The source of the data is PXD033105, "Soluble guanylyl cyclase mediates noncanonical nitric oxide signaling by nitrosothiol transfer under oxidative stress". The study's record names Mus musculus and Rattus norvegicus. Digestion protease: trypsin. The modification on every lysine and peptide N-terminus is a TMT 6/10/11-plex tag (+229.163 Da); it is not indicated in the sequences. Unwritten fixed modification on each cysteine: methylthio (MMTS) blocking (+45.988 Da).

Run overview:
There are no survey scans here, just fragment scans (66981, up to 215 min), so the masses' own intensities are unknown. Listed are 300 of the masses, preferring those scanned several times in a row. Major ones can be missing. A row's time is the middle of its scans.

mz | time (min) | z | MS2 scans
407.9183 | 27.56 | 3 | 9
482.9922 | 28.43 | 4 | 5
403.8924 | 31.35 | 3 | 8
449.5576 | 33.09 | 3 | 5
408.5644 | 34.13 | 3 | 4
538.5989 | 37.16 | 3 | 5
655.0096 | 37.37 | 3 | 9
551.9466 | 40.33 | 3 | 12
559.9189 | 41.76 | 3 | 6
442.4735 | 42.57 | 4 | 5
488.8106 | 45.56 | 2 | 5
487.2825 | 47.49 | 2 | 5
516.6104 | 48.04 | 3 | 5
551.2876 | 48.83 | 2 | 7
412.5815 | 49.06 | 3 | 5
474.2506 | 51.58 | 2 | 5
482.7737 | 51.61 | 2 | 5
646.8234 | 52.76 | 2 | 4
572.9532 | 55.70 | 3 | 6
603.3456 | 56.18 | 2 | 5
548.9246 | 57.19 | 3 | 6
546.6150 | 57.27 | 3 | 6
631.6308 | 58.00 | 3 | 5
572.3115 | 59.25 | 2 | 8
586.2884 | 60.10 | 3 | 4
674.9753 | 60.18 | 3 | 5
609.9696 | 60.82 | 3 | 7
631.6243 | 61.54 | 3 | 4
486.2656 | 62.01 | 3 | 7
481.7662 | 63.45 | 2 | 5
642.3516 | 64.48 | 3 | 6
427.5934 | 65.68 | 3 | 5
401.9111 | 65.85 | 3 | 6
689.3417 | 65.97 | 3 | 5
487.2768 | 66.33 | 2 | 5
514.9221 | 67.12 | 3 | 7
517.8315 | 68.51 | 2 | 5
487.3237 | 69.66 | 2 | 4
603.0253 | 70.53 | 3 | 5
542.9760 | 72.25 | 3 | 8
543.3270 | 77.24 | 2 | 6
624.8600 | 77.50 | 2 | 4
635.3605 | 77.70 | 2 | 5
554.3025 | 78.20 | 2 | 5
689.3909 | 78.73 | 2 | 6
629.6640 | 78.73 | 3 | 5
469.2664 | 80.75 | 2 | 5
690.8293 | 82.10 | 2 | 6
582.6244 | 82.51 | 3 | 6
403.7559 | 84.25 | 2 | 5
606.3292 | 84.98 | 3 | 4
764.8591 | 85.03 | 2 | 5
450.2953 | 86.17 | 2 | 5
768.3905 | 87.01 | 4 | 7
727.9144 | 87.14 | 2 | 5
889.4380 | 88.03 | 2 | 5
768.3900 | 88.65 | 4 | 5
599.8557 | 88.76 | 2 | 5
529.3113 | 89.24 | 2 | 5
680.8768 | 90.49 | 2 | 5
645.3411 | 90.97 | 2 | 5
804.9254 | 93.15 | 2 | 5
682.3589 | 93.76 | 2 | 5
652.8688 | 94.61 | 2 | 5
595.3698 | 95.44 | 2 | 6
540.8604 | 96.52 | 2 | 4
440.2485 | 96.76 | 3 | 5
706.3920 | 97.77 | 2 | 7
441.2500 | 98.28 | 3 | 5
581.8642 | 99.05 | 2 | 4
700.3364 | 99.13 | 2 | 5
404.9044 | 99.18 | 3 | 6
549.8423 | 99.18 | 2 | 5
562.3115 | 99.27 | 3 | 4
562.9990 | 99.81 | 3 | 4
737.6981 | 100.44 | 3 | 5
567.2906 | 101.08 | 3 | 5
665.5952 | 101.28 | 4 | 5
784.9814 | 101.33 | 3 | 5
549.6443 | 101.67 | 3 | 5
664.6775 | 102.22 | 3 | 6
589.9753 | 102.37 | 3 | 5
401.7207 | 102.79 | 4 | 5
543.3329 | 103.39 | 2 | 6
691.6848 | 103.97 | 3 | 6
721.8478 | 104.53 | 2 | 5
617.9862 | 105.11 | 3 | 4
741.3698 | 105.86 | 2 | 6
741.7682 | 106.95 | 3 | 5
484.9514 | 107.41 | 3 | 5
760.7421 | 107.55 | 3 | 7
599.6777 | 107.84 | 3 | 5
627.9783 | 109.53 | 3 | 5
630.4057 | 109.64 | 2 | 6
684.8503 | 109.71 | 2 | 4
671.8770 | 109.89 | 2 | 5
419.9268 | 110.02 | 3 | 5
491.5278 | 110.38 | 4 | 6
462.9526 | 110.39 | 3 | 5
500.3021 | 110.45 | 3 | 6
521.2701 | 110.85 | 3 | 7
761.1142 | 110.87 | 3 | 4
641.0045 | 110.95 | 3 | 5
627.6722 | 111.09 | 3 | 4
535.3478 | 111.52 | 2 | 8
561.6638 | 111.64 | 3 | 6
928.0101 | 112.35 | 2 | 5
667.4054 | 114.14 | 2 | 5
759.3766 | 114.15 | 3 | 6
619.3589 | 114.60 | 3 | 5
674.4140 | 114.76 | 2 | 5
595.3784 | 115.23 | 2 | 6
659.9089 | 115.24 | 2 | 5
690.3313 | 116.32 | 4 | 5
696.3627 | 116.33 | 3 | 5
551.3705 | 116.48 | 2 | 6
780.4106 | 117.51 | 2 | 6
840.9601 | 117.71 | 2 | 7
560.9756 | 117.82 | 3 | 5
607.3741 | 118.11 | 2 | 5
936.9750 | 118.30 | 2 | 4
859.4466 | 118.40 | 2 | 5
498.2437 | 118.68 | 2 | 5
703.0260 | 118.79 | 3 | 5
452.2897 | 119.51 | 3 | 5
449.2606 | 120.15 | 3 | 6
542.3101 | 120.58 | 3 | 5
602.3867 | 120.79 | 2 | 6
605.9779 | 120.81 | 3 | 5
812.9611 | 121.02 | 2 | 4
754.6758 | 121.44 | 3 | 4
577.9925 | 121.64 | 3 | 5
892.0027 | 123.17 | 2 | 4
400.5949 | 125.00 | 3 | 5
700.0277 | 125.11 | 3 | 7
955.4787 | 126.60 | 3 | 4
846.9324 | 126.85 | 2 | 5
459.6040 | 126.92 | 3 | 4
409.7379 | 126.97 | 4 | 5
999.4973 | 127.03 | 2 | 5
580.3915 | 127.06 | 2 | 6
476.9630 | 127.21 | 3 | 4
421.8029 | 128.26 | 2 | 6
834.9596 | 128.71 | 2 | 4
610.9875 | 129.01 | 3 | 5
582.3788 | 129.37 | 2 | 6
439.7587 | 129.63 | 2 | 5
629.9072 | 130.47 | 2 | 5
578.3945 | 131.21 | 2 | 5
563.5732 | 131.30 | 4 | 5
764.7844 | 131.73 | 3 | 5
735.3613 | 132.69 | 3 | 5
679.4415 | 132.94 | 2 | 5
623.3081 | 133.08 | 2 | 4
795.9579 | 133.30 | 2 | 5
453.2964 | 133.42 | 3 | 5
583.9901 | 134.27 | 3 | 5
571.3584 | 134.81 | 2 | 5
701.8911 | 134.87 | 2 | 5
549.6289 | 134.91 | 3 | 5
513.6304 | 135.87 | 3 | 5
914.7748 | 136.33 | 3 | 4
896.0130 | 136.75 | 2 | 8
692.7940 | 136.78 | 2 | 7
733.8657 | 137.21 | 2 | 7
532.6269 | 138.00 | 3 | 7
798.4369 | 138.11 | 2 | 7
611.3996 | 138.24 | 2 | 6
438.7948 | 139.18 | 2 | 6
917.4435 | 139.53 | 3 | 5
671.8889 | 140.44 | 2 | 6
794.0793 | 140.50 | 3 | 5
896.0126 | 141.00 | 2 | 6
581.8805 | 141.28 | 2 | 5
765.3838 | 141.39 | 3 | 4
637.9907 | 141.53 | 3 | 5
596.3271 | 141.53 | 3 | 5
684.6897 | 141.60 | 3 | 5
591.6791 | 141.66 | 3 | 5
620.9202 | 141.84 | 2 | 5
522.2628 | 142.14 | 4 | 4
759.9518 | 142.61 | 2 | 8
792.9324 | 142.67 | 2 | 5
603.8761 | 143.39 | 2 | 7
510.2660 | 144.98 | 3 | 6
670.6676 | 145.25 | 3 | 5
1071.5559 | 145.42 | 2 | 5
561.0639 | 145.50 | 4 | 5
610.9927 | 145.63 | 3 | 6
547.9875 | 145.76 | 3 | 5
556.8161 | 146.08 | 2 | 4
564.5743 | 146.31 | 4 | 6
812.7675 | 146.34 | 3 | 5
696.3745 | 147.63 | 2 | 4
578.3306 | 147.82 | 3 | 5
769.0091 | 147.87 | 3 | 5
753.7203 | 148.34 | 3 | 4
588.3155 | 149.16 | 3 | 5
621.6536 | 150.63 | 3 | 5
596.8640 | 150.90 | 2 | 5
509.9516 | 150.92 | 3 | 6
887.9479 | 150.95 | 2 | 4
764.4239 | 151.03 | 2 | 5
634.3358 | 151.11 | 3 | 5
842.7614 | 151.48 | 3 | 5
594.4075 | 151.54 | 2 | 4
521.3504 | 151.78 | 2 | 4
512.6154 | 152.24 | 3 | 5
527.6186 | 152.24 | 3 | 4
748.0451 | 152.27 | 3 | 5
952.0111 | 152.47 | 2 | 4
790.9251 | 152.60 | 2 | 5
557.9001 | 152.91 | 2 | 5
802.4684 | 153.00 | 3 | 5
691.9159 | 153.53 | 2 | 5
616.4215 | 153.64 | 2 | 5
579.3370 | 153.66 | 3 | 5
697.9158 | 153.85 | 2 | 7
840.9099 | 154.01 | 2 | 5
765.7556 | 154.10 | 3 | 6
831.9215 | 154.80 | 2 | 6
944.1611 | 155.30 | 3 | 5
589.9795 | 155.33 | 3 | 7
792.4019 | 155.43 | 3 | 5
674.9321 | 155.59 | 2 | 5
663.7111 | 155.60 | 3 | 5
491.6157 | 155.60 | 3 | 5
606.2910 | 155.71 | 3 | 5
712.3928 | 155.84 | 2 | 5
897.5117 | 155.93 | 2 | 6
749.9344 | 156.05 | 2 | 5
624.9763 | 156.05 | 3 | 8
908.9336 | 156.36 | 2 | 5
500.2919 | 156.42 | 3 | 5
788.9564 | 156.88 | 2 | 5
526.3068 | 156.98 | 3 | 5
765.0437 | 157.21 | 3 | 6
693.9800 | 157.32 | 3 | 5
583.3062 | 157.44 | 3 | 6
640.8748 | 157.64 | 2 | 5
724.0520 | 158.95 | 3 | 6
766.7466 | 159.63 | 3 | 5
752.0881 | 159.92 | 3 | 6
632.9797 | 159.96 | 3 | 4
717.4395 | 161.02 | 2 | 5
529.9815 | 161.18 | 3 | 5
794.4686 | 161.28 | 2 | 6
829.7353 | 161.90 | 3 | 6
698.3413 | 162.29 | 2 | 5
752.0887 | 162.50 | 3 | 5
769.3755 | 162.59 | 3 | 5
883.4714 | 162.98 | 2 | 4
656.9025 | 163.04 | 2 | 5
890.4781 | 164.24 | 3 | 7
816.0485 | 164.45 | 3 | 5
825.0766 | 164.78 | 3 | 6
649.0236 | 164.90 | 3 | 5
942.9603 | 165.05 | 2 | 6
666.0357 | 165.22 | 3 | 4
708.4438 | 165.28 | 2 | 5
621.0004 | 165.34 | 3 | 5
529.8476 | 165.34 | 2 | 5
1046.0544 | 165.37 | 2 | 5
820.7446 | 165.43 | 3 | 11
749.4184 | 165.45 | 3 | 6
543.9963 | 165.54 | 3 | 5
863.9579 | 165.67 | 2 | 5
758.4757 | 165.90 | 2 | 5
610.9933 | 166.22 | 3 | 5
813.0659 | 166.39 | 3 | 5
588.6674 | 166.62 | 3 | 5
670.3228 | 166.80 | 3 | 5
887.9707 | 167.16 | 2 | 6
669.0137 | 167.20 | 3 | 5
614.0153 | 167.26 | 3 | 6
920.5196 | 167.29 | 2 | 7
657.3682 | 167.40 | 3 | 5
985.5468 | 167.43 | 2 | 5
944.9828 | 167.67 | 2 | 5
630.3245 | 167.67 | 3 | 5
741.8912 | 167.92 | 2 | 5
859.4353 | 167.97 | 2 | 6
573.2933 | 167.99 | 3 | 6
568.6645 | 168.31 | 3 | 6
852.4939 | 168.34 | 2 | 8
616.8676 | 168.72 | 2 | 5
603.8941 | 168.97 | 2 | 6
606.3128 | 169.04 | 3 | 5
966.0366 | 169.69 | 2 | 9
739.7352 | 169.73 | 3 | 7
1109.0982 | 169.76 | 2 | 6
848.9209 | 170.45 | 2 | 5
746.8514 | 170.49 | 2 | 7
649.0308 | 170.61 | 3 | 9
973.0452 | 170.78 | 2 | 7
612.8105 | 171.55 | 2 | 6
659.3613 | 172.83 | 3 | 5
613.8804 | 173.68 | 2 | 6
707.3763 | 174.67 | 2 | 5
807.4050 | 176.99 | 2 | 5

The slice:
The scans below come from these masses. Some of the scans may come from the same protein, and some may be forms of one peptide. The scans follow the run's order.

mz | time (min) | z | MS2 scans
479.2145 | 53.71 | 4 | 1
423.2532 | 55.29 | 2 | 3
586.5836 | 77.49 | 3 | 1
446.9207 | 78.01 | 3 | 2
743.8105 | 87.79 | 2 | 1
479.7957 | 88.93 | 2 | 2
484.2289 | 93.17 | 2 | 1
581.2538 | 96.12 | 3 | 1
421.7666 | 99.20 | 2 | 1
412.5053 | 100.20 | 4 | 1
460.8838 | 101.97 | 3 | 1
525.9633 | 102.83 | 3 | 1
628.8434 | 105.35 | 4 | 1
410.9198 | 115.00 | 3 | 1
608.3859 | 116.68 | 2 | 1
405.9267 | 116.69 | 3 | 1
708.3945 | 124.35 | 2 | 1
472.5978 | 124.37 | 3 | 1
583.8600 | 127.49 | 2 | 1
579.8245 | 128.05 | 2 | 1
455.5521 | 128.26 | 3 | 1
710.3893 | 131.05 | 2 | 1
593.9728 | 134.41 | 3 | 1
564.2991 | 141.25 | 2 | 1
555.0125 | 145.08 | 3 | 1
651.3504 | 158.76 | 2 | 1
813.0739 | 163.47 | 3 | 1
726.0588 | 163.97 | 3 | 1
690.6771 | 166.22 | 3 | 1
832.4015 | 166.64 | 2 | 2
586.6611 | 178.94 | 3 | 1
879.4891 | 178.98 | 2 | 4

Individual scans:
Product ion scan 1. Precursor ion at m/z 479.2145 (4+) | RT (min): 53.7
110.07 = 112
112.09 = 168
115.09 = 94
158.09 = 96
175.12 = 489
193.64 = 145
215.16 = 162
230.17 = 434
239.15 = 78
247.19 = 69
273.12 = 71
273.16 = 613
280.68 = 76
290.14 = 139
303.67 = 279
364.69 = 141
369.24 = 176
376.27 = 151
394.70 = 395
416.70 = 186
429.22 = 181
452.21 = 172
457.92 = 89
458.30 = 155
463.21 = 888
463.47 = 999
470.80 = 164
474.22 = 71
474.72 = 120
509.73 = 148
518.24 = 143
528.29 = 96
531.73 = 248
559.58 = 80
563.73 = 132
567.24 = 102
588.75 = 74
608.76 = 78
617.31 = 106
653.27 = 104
Call: RCVM(ox)DDDNEVRDR
Posterior probability: 0.99
Protein: Coatomer subunit gamma-1 (Copg1, Q4AEF8, Rattus norvegicus)
Peak identities: 112.09 (immonium R-NH3) | 158.09 (y1-NH3) | 175.12 (y1) | 193.64 (b1++) | 230.17 (tag ion) | 273.12 (y2-NH3) | 273.16 (y4++) | 290.14 (y2) | 394.70 (y6++) | 429.22 (y3-NH3) | 452.21 (y7++) | 463.21 (parent-CH4SO++++) | 463.47 (parent-CH4SO++++ 13C) | 474.72 (parent-H2O++++) | 509.73 (y8++) | 518.24 (b2-NH3) | 528.29 (y4-NH3) | 563.73 (b7++) | 567.24 (y9++) | 617.31 (b3-NH3)

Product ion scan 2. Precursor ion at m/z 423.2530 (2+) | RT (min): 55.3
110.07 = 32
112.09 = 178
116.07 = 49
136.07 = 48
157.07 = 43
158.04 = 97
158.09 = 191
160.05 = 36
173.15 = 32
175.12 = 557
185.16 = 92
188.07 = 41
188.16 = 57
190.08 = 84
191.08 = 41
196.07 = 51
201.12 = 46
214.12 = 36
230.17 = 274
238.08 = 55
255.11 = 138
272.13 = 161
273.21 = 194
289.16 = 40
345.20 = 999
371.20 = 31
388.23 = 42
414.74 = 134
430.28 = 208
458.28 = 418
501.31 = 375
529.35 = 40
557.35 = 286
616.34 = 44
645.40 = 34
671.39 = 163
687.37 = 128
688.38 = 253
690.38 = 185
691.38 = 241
Call: none found

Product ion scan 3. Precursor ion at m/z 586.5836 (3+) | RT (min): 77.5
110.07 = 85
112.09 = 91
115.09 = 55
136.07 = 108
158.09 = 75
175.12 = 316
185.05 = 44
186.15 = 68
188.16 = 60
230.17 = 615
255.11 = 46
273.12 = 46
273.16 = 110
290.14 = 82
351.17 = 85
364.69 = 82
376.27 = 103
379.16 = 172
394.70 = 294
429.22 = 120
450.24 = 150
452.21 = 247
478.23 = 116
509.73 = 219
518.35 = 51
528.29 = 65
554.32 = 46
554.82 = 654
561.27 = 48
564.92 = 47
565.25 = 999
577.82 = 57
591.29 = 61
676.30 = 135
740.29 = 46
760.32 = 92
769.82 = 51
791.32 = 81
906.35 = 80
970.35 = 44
Relative to scan 1, the neutral mass is about 156.10 Da lighter. The peaks in common include scan 1's y1, y2, y4++, y6++, y7++ and y8++.
Call: CVM(ox)DDDNEVRDR
Posterior probability: 0.99
Protein: Coatomer subunit gamma-1 (Copg1, Q4AEF8, Rattus norvegicus)
Peak identities: 112.09 (immonium R-NH3) | 158.09 (y1-NH3) | 175.12 (y1) | 230.17 (tag ion) | 273.12 (y2-NH3) | 273.16 (y4++) | 290.14 (y2) | 351.17 (a1) | 379.16 (b1) | 394.70 (y6++) | 429.22 (y3-NH3) | 450.24 (a2) | 452.21 (y7++) | 478.23 (b2) | 509.73 (y8++) | 528.29 (y4-NH3) | 561.27 (b3-CH4SO) | 565.25 (parent-CH4SO+++) | 676.30 (b4-CH4SO) | 740.29 (b4) | 791.32 (b5-CH4SO) | 906.35 (b6-CH4SO) | 970.35 (b6)

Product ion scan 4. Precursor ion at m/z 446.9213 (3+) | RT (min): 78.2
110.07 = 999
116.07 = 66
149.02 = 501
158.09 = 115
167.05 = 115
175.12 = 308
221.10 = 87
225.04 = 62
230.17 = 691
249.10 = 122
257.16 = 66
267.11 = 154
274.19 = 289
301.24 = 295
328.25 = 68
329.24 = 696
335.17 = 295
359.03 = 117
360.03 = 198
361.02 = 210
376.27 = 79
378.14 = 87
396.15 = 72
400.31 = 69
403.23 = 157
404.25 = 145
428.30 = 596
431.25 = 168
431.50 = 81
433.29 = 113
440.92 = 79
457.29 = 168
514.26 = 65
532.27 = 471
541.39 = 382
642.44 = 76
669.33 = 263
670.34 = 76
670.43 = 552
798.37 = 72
Call: VVLEHEEVR
Posterior probability: 0.99
Protein: Coatomer subunit gamma-1 (Copg1, Q4AEF8, Rattus norvegicus)
Peak identities: 110.07 (immonium H) | 158.09 (y1-NH3) | 175.12 (y1) | 230.17 (tag ion) | 249.10 (int. EH-H2O) | 257.16 (y2-NH3) | 267.11 (int. EH) | 274.19 (y2) | 301.24 (a1) | 329.24 (b1) | 335.17 (y5++) | 378.14 (int. EHE-H2O) | 396.15 (int. EHE) | 400.31 (a2) | 403.23 (y3) | 404.25 (b5++) | 428.30 (b2) | 440.92 (parent-H2O+++) | 514.26 (y4-H2O) | 532.27 (y4) | 541.39 (b3) | 642.44 (a4) | 669.33 (y5) | 670.43 (b4) | 798.37 (y6)

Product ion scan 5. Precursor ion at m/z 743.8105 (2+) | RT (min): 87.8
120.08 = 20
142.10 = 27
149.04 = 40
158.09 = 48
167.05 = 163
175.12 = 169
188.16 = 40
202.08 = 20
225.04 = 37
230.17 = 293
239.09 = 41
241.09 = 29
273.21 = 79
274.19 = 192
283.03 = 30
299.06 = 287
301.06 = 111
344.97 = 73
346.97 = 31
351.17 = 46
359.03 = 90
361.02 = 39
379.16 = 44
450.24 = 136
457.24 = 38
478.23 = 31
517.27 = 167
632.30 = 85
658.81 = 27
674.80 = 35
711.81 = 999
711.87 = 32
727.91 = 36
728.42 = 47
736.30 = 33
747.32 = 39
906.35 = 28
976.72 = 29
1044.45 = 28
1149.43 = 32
Against scan 3, the neutral mass is about 271.12 Da lighter. The peaks in common include that scan's b1, b2 and y1.
Call: CVM(ox)DDDNEVR
Posterior probability: 0.99
Protein: Coatomer subunit gamma-1 (Copg1, Q4AEF8, Rattus norvegicus)
Peak identities: 158.09 (y1-NH3) | 175.12 (y1) | 230.17 (tag ion) | 274.19 (y2) | 351.17 (a1) | 379.16 (b1) | 450.24 (a2) | 478.23 (b2) | 517.27 (y4) | 632.30 (y5) | 711.81 (parent-CH4SO++) | 747.32 (y6) | 906.35 (b6-CH4SO) | 1044.45 (y9-CH4SO) | 1149.43 (b8-CH4SO)

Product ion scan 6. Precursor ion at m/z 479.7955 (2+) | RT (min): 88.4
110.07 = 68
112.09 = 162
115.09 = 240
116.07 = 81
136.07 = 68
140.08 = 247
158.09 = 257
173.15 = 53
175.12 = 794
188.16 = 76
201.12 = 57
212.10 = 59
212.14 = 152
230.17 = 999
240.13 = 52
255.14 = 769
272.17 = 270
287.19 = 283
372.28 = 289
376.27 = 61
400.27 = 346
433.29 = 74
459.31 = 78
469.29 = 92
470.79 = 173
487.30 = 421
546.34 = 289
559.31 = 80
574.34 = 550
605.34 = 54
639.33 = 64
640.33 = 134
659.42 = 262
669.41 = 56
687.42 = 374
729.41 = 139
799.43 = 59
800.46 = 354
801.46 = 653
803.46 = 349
Call: GISSLPR
Posterior probability: 0.80
Protein: LIM domain 7 (Lmo7, A0ABK0LP56, Rattus norvegicus), if the peptide is right
Peak identities: 112.09 (immonium R-NH3) | 158.09 (y1-NH3) | 175.12 (y1) | 201.12 (int. IS) | 230.17 (tag ion) | 255.14 (y2-NH3) | 272.17 (y2) | 287.19 (b1) | 372.28 (a2) | 400.27 (b2) | 459.31 (a3) | 469.29 (b3-H2O) | 470.79 (parent-H2O++) | 487.30 (b3) | 546.34 (a4) | 559.31 (y5) | 574.34 (b4) | 659.42 (a5) | 669.41 (b5-H2O) | 687.42 (b5)

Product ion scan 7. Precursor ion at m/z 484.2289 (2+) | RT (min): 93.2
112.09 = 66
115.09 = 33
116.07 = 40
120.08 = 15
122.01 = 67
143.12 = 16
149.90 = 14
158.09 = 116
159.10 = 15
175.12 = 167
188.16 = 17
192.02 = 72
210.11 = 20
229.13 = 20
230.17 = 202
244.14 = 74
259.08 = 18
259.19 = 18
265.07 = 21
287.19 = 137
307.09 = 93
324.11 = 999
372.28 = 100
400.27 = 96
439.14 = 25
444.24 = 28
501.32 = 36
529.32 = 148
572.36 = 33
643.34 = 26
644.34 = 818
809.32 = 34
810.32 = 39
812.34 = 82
Call: not identified

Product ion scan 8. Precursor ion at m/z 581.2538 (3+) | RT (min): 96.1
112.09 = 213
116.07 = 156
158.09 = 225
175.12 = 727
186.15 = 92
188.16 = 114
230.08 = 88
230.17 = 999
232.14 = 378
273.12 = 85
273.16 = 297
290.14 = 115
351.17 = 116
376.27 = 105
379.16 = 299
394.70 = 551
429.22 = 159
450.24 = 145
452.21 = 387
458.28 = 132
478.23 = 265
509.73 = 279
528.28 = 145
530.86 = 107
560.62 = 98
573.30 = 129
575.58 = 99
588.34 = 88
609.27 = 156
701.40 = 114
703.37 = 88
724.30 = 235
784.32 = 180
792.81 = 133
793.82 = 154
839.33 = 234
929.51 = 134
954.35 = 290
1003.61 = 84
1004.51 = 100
Compared with scan 3, this peptide measures about 15.99 Da lighter. Recurring here: scan 3's b1, b2, y1, y2, y4++, y6++, y7++ and y8++. Moved by the same mass: scan 3's b4 to 724.30, b6 to 954.35.
Call: CVMDDDNEVRDR
Posterior probability: 0.99
Protein: Coatomer subunit gamma-1 (Copg1, Q4AEF8, Rattus norvegicus)
Peak identities: 112.09 (immonium R-NH3) | 158.09 (y1-NH3) | 175.12 (y1) | 230.08 (int. DN) | 230.17 (tag ion) | 273.12 (y2-NH3) | 273.16 (y4++) | 290.14 (y2) | 351.17 (a1) | 379.16 (b1) | 394.70 (y6++) | 429.22 (y3-NH3) | 450.24 (a2) | 452.21 (y7++) | 478.23 (b2) | 509.73 (y8++) | 528.28 (y4-NH3) | 575.58 (parent-NH3+++) | 609.27 (b3) | 724.30 (b4) | 784.32 (b11++) | 839.33 (b5) | 954.35 (b6)

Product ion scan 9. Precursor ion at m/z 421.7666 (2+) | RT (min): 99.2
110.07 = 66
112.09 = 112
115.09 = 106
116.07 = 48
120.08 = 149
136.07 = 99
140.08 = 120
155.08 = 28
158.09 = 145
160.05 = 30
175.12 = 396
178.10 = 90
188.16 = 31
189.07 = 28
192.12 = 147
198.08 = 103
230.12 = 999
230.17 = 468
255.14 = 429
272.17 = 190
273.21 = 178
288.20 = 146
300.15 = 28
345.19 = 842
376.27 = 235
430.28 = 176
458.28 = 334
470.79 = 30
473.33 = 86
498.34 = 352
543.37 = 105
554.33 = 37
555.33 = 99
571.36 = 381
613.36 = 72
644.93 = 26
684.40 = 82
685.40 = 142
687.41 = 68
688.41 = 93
Call: unknown

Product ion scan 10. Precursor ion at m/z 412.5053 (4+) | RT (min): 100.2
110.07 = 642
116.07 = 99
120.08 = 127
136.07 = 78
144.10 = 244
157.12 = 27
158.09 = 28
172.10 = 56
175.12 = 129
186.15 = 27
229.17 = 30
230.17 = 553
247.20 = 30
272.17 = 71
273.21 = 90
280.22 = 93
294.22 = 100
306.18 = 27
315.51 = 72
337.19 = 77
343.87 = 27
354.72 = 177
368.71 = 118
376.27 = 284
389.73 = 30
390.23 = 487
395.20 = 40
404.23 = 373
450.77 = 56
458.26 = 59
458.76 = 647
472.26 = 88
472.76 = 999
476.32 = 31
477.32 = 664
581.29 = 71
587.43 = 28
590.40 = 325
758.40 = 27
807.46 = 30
Call: KCAHILTK
Posterior probability: 0.99
Protein: Coatomer subunit gamma-1 (Copg1, Q4AEF8, Rattus norvegicus)
Peak identities: 110.07 (immonium H) | 230.17 (tag ion) | 294.22 (b1++) | 315.51 (b4+++) | 368.71 (b2++) | 376.27 (y1) | 404.23 (b3++) | 472.76 (b4++) | 477.32 (y2) | 587.43 (b1) | 590.40 (y3) | 807.46 (b3)

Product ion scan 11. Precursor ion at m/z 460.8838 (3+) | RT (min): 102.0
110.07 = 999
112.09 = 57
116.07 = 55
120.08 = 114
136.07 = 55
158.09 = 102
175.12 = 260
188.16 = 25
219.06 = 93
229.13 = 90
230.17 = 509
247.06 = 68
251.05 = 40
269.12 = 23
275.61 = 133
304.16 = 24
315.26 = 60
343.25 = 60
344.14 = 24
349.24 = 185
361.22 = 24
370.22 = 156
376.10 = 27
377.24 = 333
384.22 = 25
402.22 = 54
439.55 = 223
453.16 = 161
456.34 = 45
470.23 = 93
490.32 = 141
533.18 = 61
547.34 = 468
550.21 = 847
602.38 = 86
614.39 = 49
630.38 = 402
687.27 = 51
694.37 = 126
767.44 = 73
Call: FLGM(ox)HPCER
Posterior probability: 0.99
Protein: Coatomer subunit gamma-1 (Copg1, Q4AEF8, Rattus norvegicus)
Peak identities: 110.07 (immonium H) | 112.09 (immonium R-NH3) | 120.08 (immonium F) | 158.09 (y1-NH3) | 175.12 (y1) | 219.06 (int. PC-CO) | 230.17 (tag ion) | 247.06 (int. PC) | 275.61 (y4++) | 304.16 (y2) | 344.14 (y5++) | 349.24 (a1) | 376.10 (int. PCE) | 377.24 (b1) | 439.55 (parent-CH4SO+++) | 453.16 (y3) | 490.32 (b2) | 533.18 (y4-NH3) | 547.34 (b3) | 550.21 (y4) | 630.38 (b4-CH4SO) | 687.27 (y5) | 694.37 (b4) | 767.44 (b5-CH4SO)

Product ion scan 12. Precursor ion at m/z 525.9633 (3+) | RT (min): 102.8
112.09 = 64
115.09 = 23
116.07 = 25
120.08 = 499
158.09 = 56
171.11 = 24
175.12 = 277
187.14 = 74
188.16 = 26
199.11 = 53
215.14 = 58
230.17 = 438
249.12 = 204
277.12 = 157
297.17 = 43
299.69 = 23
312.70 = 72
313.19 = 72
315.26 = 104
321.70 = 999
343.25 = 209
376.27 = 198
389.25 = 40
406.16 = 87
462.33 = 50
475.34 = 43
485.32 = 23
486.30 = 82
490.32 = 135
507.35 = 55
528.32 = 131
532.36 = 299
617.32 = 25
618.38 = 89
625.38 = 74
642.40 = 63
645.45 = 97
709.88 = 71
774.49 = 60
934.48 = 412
Call: LFQSNDPTLRR
Posterior probability: 0.99
Protein: Coatomer subunit gamma-1 (Copg1, Q4AEF8, Rattus norvegicus)
Peak identities: 112.09 (immonium R-NH3) | 120.08 (immonium F) | 158.09 (y1-NH3) | 171.11 (int. PT-CO) | 175.12 (y1) | 187.14 (int. TL-CO) | 199.11 (int. PT) | 215.14 (int. TL) | 230.17 (tag ion) | 312.70 (y5-H2O++) | 313.19 (y5-NH3++) | 315.26 (a1) | 321.70 (y5++) | 343.25 (b1) | 462.33 (a2) | 490.32 (b2) | 528.32 (y4-NH3) | 617.32 (y10++) | 618.38 (b3) | 625.38 (y5-NH3) | 642.40 (y5) | 934.48 (b6)

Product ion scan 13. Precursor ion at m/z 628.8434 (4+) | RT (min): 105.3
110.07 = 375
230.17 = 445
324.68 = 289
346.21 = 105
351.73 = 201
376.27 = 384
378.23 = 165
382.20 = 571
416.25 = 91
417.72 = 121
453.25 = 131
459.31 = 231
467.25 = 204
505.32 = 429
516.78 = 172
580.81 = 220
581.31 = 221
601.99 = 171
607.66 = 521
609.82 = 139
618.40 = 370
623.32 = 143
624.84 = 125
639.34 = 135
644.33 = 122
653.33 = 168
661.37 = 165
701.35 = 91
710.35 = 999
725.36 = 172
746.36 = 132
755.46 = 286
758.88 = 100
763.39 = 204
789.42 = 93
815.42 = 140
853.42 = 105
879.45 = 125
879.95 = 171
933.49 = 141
Call: KDEESGGGSNPLQHLEK
Posterior probability: 0.99
Protein: Coatomer subunit gamma-1 (Copg1, Q4AEF8, Rattus norvegicus)
Peak identities: 110.07 (immonium H) | 230.17 (tag ion) | 351.73 (b2++) | 376.27 (y1) | 378.23 (y4++) | 416.25 (b3++) | 505.32 (y2) | 581.31 (b7++) | 609.82 (b8++) | 618.40 (y3) | 644.33 (b9-H2O++) | 653.33 (b9++) | 701.35 (b10-H2O++) | 710.35 (b10++) | 755.46 (y4) | 758.88 (b11++) | 815.42 (b12++) | 879.45 (b13++) | 879.95 (b13++ 13C)
Probable co-eluting peptide: RFDDAVVQSDM(ox)K (3+, m/z 629.00): 725.36 (y4) | 763.39 (b4) | 853.42 (y5) | 933.49 (b6)

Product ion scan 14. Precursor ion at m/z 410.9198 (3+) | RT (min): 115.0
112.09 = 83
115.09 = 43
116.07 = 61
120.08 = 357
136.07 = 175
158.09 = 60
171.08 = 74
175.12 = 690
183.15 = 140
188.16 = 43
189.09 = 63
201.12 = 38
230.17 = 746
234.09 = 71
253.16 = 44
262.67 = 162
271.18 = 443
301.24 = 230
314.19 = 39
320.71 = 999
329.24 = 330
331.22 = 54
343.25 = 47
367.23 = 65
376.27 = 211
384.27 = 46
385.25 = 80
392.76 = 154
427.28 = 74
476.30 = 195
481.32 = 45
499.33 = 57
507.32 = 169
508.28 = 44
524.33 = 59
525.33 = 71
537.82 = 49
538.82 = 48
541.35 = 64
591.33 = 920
Call: VFDVPIRR
Posterior probability: 0.99
Protein: F-box only protein 3 (Fbxo3, D4ABP9, Rattus norvegicus)
Peak identities: 112.09 (immonium R-NH3) | 120.08 (immonium F) | 158.09 (y1-NH3) | 175.12 (y1) | 230.17 (tag ion) | 262.67 (y4-NH3++) | 271.18 (y4++) | 301.24 (a1) | 314.19 (y2-NH3) | 320.71 (y5++) | 329.24 (b1) | 331.22 (y2) | 427.28 (y3-NH3) | 476.30 (b2) | 524.33 (y4-NH3) | 541.35 (y4) | 591.33 (b3)

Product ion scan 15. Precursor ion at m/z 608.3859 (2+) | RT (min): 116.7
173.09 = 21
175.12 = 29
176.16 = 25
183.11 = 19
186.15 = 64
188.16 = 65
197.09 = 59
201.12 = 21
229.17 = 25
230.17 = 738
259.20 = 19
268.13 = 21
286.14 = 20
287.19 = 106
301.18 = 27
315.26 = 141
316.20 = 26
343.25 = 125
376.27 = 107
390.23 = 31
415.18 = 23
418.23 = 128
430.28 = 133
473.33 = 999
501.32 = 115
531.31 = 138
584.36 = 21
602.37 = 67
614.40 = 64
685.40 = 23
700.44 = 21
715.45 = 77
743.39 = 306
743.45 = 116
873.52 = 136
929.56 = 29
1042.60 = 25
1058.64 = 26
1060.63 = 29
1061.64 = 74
Call: ISAIEPK
Posterior probability: 0.99
Protein: LIM domain 7 (Lmo7, A0ABK0LP56, Rattus norvegicus)
Peak identities: 230.17 (tag ion) | 315.26 (a1) | 343.25 (b1) | 376.27 (y1) | 430.28 (b2) | 473.33 (y2) | 501.32 (b3) | 584.36 (y3-H2O) | 602.37 (y3) | 614.40 (b4) | 715.45 (y4) | 743.45 (b5) | 873.52 (y6)

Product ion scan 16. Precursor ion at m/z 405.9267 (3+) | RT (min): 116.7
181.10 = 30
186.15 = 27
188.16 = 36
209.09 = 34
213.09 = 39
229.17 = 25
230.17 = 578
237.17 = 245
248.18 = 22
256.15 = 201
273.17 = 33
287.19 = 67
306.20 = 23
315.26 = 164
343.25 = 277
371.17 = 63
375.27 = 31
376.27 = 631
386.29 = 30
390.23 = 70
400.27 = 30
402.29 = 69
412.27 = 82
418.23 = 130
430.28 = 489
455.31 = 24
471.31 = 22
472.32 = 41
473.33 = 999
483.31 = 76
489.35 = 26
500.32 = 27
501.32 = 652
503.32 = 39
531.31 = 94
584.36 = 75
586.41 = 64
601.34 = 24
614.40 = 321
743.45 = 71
Same neutral mass as scan 15, in a different charge state and at about the same time. Shared peaks include that scan's b1, b2, b3, b4, b5, y1 and y2.
Call: ISAIEPK
Posterior probability: 0.99
Protein: LIM domain 7 (Lmo7, A0ABK0LP56, Rattus norvegicus)
Peak identities: 230.17 (tag ion) | 237.17 (y2++) | 315.26 (a1) | 343.25 (b1) | 376.27 (y1) | 402.29 (a2) | 412.27 (b2-H2O) | 430.28 (b2) | 455.31 (y2-H2O) | 473.33 (y2) | 483.31 (b3-H2O) | 501.32 (b3) | 584.36 (y3-H2O) | 586.41 (a4) | 614.40 (b4) | 743.45 (b5)

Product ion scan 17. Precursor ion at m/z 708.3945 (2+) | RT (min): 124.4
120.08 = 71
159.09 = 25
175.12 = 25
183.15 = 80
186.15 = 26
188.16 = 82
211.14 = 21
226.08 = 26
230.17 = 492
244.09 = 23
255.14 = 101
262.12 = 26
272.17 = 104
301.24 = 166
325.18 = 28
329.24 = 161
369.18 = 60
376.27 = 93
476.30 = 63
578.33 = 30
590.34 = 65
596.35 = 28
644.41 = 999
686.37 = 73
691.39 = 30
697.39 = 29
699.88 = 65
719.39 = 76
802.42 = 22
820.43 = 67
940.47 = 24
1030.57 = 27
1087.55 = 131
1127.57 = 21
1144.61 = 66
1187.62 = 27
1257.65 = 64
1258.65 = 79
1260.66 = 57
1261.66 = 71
Call: VFNETPINPR
Posterior probability: 0.99
Protein: Coatomer subunit gamma-1 (Copg1, Q4AEF8, Rattus norvegicus)
Peak identities: 120.08 (immonium F) | 175.12 (y1) | 230.17 (tag ion) | 255.14 (y2-NH3) | 272.17 (y2) | 301.24 (a1) | 325.18 (int. PIN) | 329.24 (b1) | 369.18 (y3-NH3) | 476.30 (b2) | 590.34 (b3) | 596.35 (y5) | 691.39 (a4) | 697.39 (y6) | 699.88 (parent-NH3++) | 719.39 (b4) | 802.42 (b5-H2O) | 820.43 (b5) | 940.47 (y8) | 1030.57 (b7) | 1087.55 (y9) | 1144.61 (b8)

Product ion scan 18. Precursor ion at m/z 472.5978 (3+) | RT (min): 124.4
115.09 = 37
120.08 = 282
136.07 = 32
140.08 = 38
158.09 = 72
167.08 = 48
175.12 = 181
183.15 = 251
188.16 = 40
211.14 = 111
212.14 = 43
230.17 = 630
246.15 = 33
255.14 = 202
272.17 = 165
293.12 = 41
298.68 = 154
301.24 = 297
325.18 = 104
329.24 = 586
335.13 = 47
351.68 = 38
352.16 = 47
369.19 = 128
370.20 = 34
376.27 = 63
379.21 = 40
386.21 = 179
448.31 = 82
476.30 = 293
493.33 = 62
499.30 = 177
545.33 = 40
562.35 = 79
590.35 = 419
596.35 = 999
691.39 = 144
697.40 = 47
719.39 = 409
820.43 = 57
The same neutral mass as scan 17, in a different charge state and at about the same time. The peaks in common include scan 17's b2, b3, b4, b5, y1, y2, y5 and y6.
Call: VFNETPINPR
Posterior probability: 0.99
Protein: Coatomer subunit gamma-1 (Copg1, Q4AEF8, Rattus norvegicus)
Peak identities: 120.08 (immonium F) | 158.09 (y1-NH3) | 175.12 (y1) | 183.15 (int. PI-CO) | 211.14 (int. PI) | 230.17 (tag ion) | 255.14 (y2-NH3) | 272.17 (y2) | 298.68 (y5++) | 301.24 (a1) | 325.18 (int. PIN) | 329.24 (b1) | 369.19 (y3-NH3) | 386.21 (y3) | 448.31 (a2) | 476.30 (b2) | 499.30 (y4) | 562.35 (a3) | 590.35 (b3) | 596.35 (y5) | 691.39 (a4) | 697.40 (y6) | 719.39 (b4) | 820.43 (b5)

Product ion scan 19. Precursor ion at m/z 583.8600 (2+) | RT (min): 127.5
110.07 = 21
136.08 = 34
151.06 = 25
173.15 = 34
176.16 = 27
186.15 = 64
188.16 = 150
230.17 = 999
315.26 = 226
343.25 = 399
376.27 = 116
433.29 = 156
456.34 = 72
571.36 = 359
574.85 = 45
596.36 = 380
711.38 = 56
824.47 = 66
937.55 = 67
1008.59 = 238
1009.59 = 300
Call: no confident match

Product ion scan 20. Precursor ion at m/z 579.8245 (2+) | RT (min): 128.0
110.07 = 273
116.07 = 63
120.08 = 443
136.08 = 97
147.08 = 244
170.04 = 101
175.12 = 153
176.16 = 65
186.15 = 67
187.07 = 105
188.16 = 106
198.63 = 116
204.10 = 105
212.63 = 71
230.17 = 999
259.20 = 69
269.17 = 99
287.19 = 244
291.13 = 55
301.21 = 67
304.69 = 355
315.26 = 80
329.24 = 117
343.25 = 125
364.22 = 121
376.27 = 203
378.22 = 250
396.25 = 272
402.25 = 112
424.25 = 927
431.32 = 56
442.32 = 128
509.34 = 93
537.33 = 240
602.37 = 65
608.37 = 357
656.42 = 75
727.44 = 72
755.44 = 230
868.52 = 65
Call: GHLAFLSGQ
Posterior probability: 0.99
Protein: Cleavage and polyadenylation specificity factor subunit 4 (Cpsf4, Q5FVR7, Rattus norvegicus)
Peak identities: 110.07 (immonium H) | 120.08 (immonium F) | 147.08 (y1) | 187.07 (y2-NH3) | 204.10 (y2) | 230.17 (tag ion) | 259.20 (a1) | 287.19 (b1) | 291.13 (y3) | 304.69 (b4++) | 378.22 (b5++) | 396.25 (a2) | 424.25 (b2) | 509.34 (a3) | 537.33 (b3) | 608.37 (b4) | 727.44 (a5) | 755.44 (b5) | 868.52 (b6)

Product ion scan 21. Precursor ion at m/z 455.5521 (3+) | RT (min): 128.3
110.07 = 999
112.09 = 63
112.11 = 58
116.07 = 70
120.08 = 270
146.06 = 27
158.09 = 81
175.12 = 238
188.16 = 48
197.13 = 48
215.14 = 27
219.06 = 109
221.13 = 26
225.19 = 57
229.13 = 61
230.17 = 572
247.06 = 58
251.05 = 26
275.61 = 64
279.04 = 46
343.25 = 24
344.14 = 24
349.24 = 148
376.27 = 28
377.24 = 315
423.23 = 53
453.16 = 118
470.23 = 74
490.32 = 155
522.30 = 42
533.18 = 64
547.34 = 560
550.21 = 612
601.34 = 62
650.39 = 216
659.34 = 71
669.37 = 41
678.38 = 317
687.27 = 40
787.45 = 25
Against scan 11, this peptide measures about 16.00 Da lighter. Shared peaks include that scan's b2, b3, y1, y3, y4, y4++, y5 and y5++. Moved by the same mass: scan 11's b4 to 678.38.
Call: FLGMHPCER
Posterior probability: 0.99
Protein: Coatomer subunit gamma-1 (Copg1, Q4AEF8, Rattus norvegicus)
Peak identities: 110.07 (immonium H) | 112.09 (immonium R-NH3) | 120.08 (immonium F) | 158.09 (y1-NH3) | 175.12 (y1) | 219.06 (int. PC-CO) | 230.17 (tag ion) | 247.06 (int. PC) | 251.05 (int. CE-CO) | 275.61 (y4++) | 279.04 (int. CE) | 344.14 (y5++) | 349.24 (a1) | 377.24 (b1) | 453.16 (y3) | 490.32 (b2) | 533.18 (y4-NH3) | 547.34 (b3) | 550.21 (y4) | 650.39 (a4) | 678.38 (b4) | 687.27 (y5)

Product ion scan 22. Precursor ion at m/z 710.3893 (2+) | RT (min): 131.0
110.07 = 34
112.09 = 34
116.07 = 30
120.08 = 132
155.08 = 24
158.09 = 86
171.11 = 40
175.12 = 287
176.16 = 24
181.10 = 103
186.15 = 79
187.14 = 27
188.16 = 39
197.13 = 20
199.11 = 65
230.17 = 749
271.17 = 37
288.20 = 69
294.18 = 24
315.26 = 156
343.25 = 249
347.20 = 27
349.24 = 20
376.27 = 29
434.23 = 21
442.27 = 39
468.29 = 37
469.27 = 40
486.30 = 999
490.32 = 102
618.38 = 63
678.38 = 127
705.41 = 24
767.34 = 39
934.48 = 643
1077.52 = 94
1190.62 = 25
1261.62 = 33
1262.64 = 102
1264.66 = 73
Relative to scan 12, the neutral mass is about 156.10 Da lighter. Shared peaks include scan 12's b1, b2, b3, b6 and y1. Shifted by that mass: scan 12's y5 to 486.30 (y4 here).
Call: LFQSNDPTLR
Posterior probability: 0.99
Protein: Coatomer subunit gamma-1 (Copg1, Q4AEF8, Rattus norvegicus)
Peak identities: 112.09 (immonium R-NH3) | 120.08 (immonium F) | 158.09 (y1-NH3) | 171.11 (int. PT-CO) | 175.12 (y1) | 181.10 (int. PT-H2O) | 199.11 (int. PT) | 230.17 (tag ion) | 271.17 (y2-NH3) | 288.20 (y2) | 315.26 (a1) | 343.25 (b1) | 468.29 (y4-H2O) | 469.27 (y4-NH3) | 486.30 (y4) | 490.32 (b2) | 618.38 (b3) | 705.41 (b4) | 934.48 (b6) | 1077.52 (y9)

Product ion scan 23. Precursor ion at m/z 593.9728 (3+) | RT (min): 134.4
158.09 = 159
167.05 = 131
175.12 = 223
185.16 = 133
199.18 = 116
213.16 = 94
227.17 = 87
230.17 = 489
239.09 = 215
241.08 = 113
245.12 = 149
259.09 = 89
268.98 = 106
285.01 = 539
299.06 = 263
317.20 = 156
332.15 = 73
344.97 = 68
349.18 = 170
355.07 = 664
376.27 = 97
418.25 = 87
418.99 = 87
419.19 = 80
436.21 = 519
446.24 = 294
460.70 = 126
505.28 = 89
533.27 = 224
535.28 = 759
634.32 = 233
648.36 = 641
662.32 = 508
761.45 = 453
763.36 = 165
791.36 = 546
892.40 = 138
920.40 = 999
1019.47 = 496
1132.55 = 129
Call: SESEEEVLLVSSSR
Posterior probability: 0.99
Protein: Diphosphoinositol polyphosphate phosphohydrolase 1 (Nudt3, Q566C7, Rattus norvegicus)
Peak identities: 158.09 (y1-NH3) | 175.12 (y1) | 185.16 (int. VL-CO) | 199.18 (int. LL-CO) | 213.16 (int. VL) | 227.17 (int. LL) | 230.17 (tag ion) | 241.08 (int. EE-H2O) | 245.12 (y2-NH3) | 259.09 (int. EE) | 317.20 (b1) | 332.15 (y3-NH3) | 349.18 (y3) | 418.25 (a2) | 419.19 (y4-NH3) | 436.21 (y4) | 446.24 (b2) | 505.28 (a3) | 533.27 (b3) | 535.28 (y5) | 634.32 (a4) | 648.36 (y6) | 662.32 (b4) | 761.45 (y7) | 763.36 (a5) | 791.36 (b5) | 892.40 (a6) | 920.40 (b6) | 1019.47 (b7) | 1132.55 (b8)

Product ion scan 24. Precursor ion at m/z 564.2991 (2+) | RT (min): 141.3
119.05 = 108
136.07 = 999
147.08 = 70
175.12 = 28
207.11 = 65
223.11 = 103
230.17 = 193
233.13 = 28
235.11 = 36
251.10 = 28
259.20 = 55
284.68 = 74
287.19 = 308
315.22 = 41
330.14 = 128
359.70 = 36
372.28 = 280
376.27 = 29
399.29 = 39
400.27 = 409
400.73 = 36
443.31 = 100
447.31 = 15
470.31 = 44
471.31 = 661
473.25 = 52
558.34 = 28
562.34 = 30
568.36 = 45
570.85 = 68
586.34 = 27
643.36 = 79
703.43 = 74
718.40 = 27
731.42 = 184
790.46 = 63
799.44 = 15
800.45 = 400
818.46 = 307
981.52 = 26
Call: GIAPYSYAG
Posterior probability: 0.99
Protein: Regucalcin (Rgn, Q03336, Rattus norvegicus)
Peak identities: 136.07 (immonium Y) | 147.08 (y2) | 207.11 (int. YA-CO) | 223.11 (int. YS-CO) | 230.17 (tag ion) | 235.11 (int. YA) | 251.10 (int. YS) | 259.20 (a1) | 287.19 (b1) | 372.28 (a2) | 400.27 (b2) | 443.31 (a3) | 471.31 (b3) | 568.36 (b4) | 703.43 (a5) | 731.42 (b5) | 790.46 (a6) | 800.45 (b6-H2O) | 818.46 (b6) | 981.52 (b7)

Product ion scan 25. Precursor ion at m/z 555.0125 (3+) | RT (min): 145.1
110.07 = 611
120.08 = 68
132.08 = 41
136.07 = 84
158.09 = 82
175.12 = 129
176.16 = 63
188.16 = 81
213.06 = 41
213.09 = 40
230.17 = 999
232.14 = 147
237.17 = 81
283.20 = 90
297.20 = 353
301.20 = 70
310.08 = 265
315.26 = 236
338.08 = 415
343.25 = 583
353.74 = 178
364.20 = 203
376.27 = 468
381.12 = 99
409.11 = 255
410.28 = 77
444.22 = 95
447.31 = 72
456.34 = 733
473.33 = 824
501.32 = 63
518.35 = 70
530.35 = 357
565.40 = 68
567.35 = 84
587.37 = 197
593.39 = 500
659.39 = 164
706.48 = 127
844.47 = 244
Call: ILHLLGQEGPK
Posterior probability: 0.99
Protein: Coatomer subunit gamma-1 (Copg1, Q4AEF8, Rattus norvegicus)
Peak identities: 110.07 (immonium H) | 230.17 (tag ion) | 237.17 (y2++) | 297.20 (b3++) | 315.26 (a1) | 343.25 (b1) | 353.74 (b4++) | 376.27 (y1) | 410.28 (b5++) | 456.34 (b2) | 473.33 (y2) | 530.35 (y3) | 565.40 (a3) | 567.35 (b8++) | 593.39 (b3) | 659.39 (y4) | 706.48 (b4) | 844.47 (y6)

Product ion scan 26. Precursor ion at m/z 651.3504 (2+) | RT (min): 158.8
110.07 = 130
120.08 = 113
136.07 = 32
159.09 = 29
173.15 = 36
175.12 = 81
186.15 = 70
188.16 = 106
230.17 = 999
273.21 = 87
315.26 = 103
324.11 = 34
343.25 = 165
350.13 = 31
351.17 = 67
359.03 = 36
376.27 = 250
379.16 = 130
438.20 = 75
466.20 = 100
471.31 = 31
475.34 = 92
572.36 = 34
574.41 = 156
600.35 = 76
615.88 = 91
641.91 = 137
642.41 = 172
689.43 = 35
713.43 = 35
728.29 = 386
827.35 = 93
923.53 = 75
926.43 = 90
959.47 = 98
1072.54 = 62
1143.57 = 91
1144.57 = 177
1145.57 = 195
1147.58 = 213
Call: CSFDVVK
Posterior probability: 0.99
Protein: Coatomer subunit gamma-1 (Copg1, Q4AEF8, Rattus norvegicus)
Peak identities: 120.08 (immonium F) | 230.17 (tag ion) | 350.13 (int. SFD) | 351.17 (a1) | 376.27 (y1) | 379.16 (b1) | 438.20 (a2) | 466.20 (b2) | 475.34 (y2) | 574.41 (y3) | 689.43 (y4) | 728.29 (b4) | 827.35 (b5) | 923.53 (y6) | 926.43 (b6)

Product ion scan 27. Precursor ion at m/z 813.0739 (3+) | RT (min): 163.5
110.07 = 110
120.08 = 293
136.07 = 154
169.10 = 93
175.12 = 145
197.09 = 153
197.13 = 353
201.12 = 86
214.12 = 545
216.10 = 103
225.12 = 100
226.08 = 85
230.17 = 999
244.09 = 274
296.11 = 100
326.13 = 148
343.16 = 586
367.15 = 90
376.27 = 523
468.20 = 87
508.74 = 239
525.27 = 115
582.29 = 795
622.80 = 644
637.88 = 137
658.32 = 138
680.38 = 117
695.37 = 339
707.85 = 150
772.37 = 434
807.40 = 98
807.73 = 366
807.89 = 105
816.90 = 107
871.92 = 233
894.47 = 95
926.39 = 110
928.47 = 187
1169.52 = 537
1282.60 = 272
Call: EGAREEDLDAVEAQIGCK
Posterior probability: 0.99
Protein: F-box only protein 3 (Fbxo3, D4ABP9, Rattus norvegicus)
Peak identities: 230.17 (tag ion) | 376.27 (y1) | 508.74 (b7++) | 525.27 (y2) | 582.29 (y3) | 622.80 (b9++) | 658.32 (b10++) | 695.37 (y4) | 707.85 (b11++) | 772.37 (b12++) | 807.40 (parent-NH3+++) | 807.89 (b13++) | 871.92 (b14++) | 894.47 (y6) | 928.47 (b15++)

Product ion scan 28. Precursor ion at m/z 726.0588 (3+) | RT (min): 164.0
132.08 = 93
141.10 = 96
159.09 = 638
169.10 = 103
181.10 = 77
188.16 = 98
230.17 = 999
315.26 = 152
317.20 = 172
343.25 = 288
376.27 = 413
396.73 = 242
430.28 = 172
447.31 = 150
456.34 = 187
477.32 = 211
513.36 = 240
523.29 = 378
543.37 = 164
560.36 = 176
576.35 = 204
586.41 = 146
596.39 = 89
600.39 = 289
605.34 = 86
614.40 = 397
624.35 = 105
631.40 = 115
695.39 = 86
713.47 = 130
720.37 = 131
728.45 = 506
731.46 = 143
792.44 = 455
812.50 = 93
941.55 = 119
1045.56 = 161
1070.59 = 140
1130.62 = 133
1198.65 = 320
Call: LLGTPTEEQWPAM(ox)TK
Posterior probability: 0.99
Protein: Cyclin-dependent kinase 5 (Cdk5, Q03114, Rattus norvegicus)
Peak identities: 141.10 (int. PA-CO) | 159.09 (immonium W) | 169.10 (int. PA) | 230.17 (tag ion) | 315.26 (a1) | 343.25 (b1) | 376.27 (y1) | 396.73 (y5++) | 456.34 (b2) | 477.32 (y2) | 513.36 (b3) | 560.36 (y3-CH4SO) | 586.41 (a4) | 596.39 (b4-H2O) | 614.40 (b4) | 624.35 (y3) | 631.40 (y4-CH4SO) | 695.39 (y4) | 728.45 (y5-CH4SO) | 792.44 (y5) | 812.50 (b6) | 941.55 (b7) | 1070.59 (b8) | 1198.65 (b9)

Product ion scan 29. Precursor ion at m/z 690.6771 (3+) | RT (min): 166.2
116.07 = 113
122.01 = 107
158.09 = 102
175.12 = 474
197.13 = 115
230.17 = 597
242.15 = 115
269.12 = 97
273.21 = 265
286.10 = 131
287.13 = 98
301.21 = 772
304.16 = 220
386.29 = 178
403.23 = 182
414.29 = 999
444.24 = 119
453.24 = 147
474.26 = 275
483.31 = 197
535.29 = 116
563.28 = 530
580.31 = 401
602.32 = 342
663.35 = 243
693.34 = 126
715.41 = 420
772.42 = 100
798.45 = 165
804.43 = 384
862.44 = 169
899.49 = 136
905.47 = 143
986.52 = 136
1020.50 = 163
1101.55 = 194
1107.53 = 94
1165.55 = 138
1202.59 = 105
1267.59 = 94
Call: ALCQITDSTM(ox)LQAVER
Posterior probability: 0.99
Protein: Coatomer subunit gamma-1 (Copg1, Q4AEF8, Rattus norvegicus)
Peak identities: 158.09 (y1-NH3) | 175.12 (y1) | 230.17 (tag ion) | 242.15 (int. QI) | 273.21 (a1) | 287.13 (y2-NH3) | 301.21 (b1) | 304.16 (y2) | 386.29 (a2) | 403.23 (y3) | 414.29 (b2) | 474.26 (y4) | 535.29 (a3) | 563.28 (b3) | 602.32 (y5) | 715.41 (y6) | 798.45 (y7-CH4SO) | 804.43 (b5) | 862.44 (y7) | 899.49 (y8-CH4SO) | 905.47 (b6) | 986.52 (y9-CH4SO) | 1020.50 (b7) | 1101.55 (y10-CH4SO) | 1107.53 (b8) | 1165.55 (y10) | 1202.59 (y11-CH4SO)

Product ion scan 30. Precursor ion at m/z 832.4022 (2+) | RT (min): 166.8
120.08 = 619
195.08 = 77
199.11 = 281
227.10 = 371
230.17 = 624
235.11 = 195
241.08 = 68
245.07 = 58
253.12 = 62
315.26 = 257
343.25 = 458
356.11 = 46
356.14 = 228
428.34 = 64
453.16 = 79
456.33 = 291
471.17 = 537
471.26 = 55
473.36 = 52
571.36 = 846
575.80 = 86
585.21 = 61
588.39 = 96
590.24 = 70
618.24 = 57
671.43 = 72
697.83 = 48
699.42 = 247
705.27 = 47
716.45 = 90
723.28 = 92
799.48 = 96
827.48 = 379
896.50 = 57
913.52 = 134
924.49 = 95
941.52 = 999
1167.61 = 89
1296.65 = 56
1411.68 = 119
Call: LLDQQNPEEDFS
Posterior probability: 0.99
Protein: Adapter molecule crk (Crk, Q63768, Rattus norvegicus)
Peak identities: 120.08 (immonium F) | 199.11 (int. PE-CO) | 227.10 (int. PE) | 230.17 (tag ion) | 235.11 (y2-H2O) | 245.07 (int. ED) | 253.12 (y2) | 315.26 (a1) | 343.25 (b1) | 356.14 (int. PEE) | 428.34 (a2) | 456.33 (b2) | 471.17 (int. PEED) | 571.36 (b3) | 618.24 (int. PEEDF) | 671.43 (a4) | 699.42 (b4) | 705.27 (y6-H2O) | 723.28 (y6) | 799.48 (a5) | 827.48 (b5) | 913.52 (a6) | 924.49 (b6-NH3) | 941.52 (b6) | 1167.61 (b8) | 1296.65 (b9) | 1411.68 (b10)

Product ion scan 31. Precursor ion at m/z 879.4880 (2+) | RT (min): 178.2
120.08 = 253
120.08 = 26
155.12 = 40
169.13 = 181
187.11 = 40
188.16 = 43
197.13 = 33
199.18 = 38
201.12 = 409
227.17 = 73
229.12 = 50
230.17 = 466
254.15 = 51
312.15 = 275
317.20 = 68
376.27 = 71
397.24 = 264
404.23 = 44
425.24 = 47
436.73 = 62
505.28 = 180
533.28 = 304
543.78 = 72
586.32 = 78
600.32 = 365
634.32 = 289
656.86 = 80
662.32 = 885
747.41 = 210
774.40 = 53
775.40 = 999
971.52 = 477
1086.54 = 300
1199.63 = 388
Call: SSEELPVDIILASVG
Posterior probability: 0.99
Protein: Coatomer subunit gamma-1 (Copg1, Q4AEF8, Rattus norvegicus)
Peak identities: 169.13 (int. PV-CO) | 187.11 (int. SV) | 197.13 (int. PV) | 199.18 (int. II-CO) | 201.12 (int. DI-CO) | 227.17 (int. II) | 229.12 (int. DI) | 230.17 (tag ion) | 312.15 (int. PVD) | 317.20 (b1) | 404.23 (b2) | 425.24 (int. LPVD) | 505.28 (a3) | 533.28 (b3) | 634.32 (a4) | 662.32 (b4) | 747.41 (a5) | 775.40 (b5) | 971.52 (b7) | 1086.54 (b8) | 1199.63 (b9)

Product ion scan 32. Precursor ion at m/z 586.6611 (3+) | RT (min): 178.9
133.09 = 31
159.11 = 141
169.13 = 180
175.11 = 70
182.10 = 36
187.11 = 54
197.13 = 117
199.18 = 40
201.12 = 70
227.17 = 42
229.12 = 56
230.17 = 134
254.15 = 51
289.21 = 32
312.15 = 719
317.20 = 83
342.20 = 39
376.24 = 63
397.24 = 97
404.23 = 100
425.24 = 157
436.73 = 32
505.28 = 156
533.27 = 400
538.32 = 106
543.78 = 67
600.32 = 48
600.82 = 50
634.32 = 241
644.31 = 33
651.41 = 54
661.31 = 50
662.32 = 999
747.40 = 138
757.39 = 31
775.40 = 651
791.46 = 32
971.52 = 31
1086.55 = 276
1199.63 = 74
The same neutral mass as scan 31, in a different charge state. The peaks in common include that scan's b1, b2, b3, b4, b5, b7, b8 and b9.
Call: SSEELPVDIILASVG
Posterior probability: 0.99
Protein: Coatomer subunit gamma-1 (Copg1, Q4AEF8, Rattus norvegicus)
Peak identities: 159.11 (int. SV-CO) | 169.13 (int. PV-CO) | 175.11 (y2) | 187.11 (int. SV) | 197.13 (int. PV) | 199.18 (int. II-CO) | 201.12 (int. DI-CO) | 227.17 (int. II) | 229.12 (int. DI) | 230.17 (tag ion) | 289.21 (a1) | 312.15 (int. PVD) | 317.20 (b1) | 342.20 (int. DII) | 376.24 (a2) | 404.23 (b2) | 425.24 (int. LPVD) | 505.28 (a3) | 533.27 (b3) | 538.32 (int. PVDII) | 634.32 (a4) | 644.31 (b4-H2O) | 651.41 (int. PVDIIL) | 662.32 (b4) | 747.40 (a5) | 757.39 (b5-H2O) | 775.40 (b5) | 971.52 (b7) | 1086.55 (b8) | 1199.63 (b9)

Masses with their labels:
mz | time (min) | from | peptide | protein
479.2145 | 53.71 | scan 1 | RCVM(ox)DDDNEVRDR | Copg1
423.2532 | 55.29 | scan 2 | unassigned | -
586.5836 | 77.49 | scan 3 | CVM(ox)DDDNEVRDR | Copg1
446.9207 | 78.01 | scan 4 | VVLEHEEVR | Copg1
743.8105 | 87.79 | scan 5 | CVM(ox)DDDNEVR | Copg1
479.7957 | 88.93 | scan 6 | GISSLPR (uncertain) | Lmo7, if the peptide is right
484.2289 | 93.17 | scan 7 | unassigned | -
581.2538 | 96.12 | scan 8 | CVMDDDNEVRDR | Copg1
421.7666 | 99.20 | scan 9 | unassigned | -
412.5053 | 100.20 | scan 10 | KCAHILTK | Copg1
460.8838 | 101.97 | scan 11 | FLGM(ox)HPCER | Copg1
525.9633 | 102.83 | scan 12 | LFQSNDPTLRR | Copg1
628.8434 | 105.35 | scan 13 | KDEESGGGSNPLQHLEK | Copg1
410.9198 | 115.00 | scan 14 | VFDVPIRR | Fbxo3
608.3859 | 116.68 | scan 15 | ISAIEPK | Lmo7
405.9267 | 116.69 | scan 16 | ISAIEPK | Lmo7
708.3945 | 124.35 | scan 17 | VFNETPINPR | Copg1
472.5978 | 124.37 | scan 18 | VFNETPINPR | Copg1
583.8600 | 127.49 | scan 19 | unassigned | -
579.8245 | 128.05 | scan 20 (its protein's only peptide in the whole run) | GHLAFLSGQ | Cpsf4 (rests on one peptide)
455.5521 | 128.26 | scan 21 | FLGMHPCER | Copg1
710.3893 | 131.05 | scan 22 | LFQSNDPTLR | Copg1
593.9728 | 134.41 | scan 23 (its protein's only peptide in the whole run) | SESEEEVLLVSSSR | Nudt3 (rests on one peptide)
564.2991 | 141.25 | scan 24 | GIAPYSYAG | Rgn
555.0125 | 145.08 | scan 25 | ILHLLGQEGPK | Copg1
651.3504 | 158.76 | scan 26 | CSFDVVK | Copg1
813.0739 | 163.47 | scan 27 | EGAREEDLDAVEAQIGCK | Fbxo3
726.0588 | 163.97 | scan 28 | LLGTPTEEQWPAM(ox)TK | Cdk5
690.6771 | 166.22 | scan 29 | ALCQITDSTM(ox)LQAVER | Copg1
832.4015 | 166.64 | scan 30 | LLDQQNPEEDFS | Crk
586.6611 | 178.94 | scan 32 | SSEELPVDIILASVG | Copg1
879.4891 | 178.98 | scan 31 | SSEELPVDIILASVG | Copg1

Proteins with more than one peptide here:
- Scans 1, 3, 4, 5, 8, 10, 11, 12, 13, 17, 18, 21, 22, 25, 26, 29, 31 and 32: 14 peptides of Coatomer subunit gamma-1 (Copg1, Q4AEF8, Rattus norvegicus). These scans cover residues 8-24, 33-50, 76-86, 127-142, 169-175, 455-465, 480-488, 515-527, 807-815 and 860-874 of its 874 residues.
- Scans 14 and 27: 2 peptides of F-box only protein 3 (Fbxo3, D4ABP9, Rattus norvegicus). These scans cover residues 120-137 and 466-473 of its 480 residues.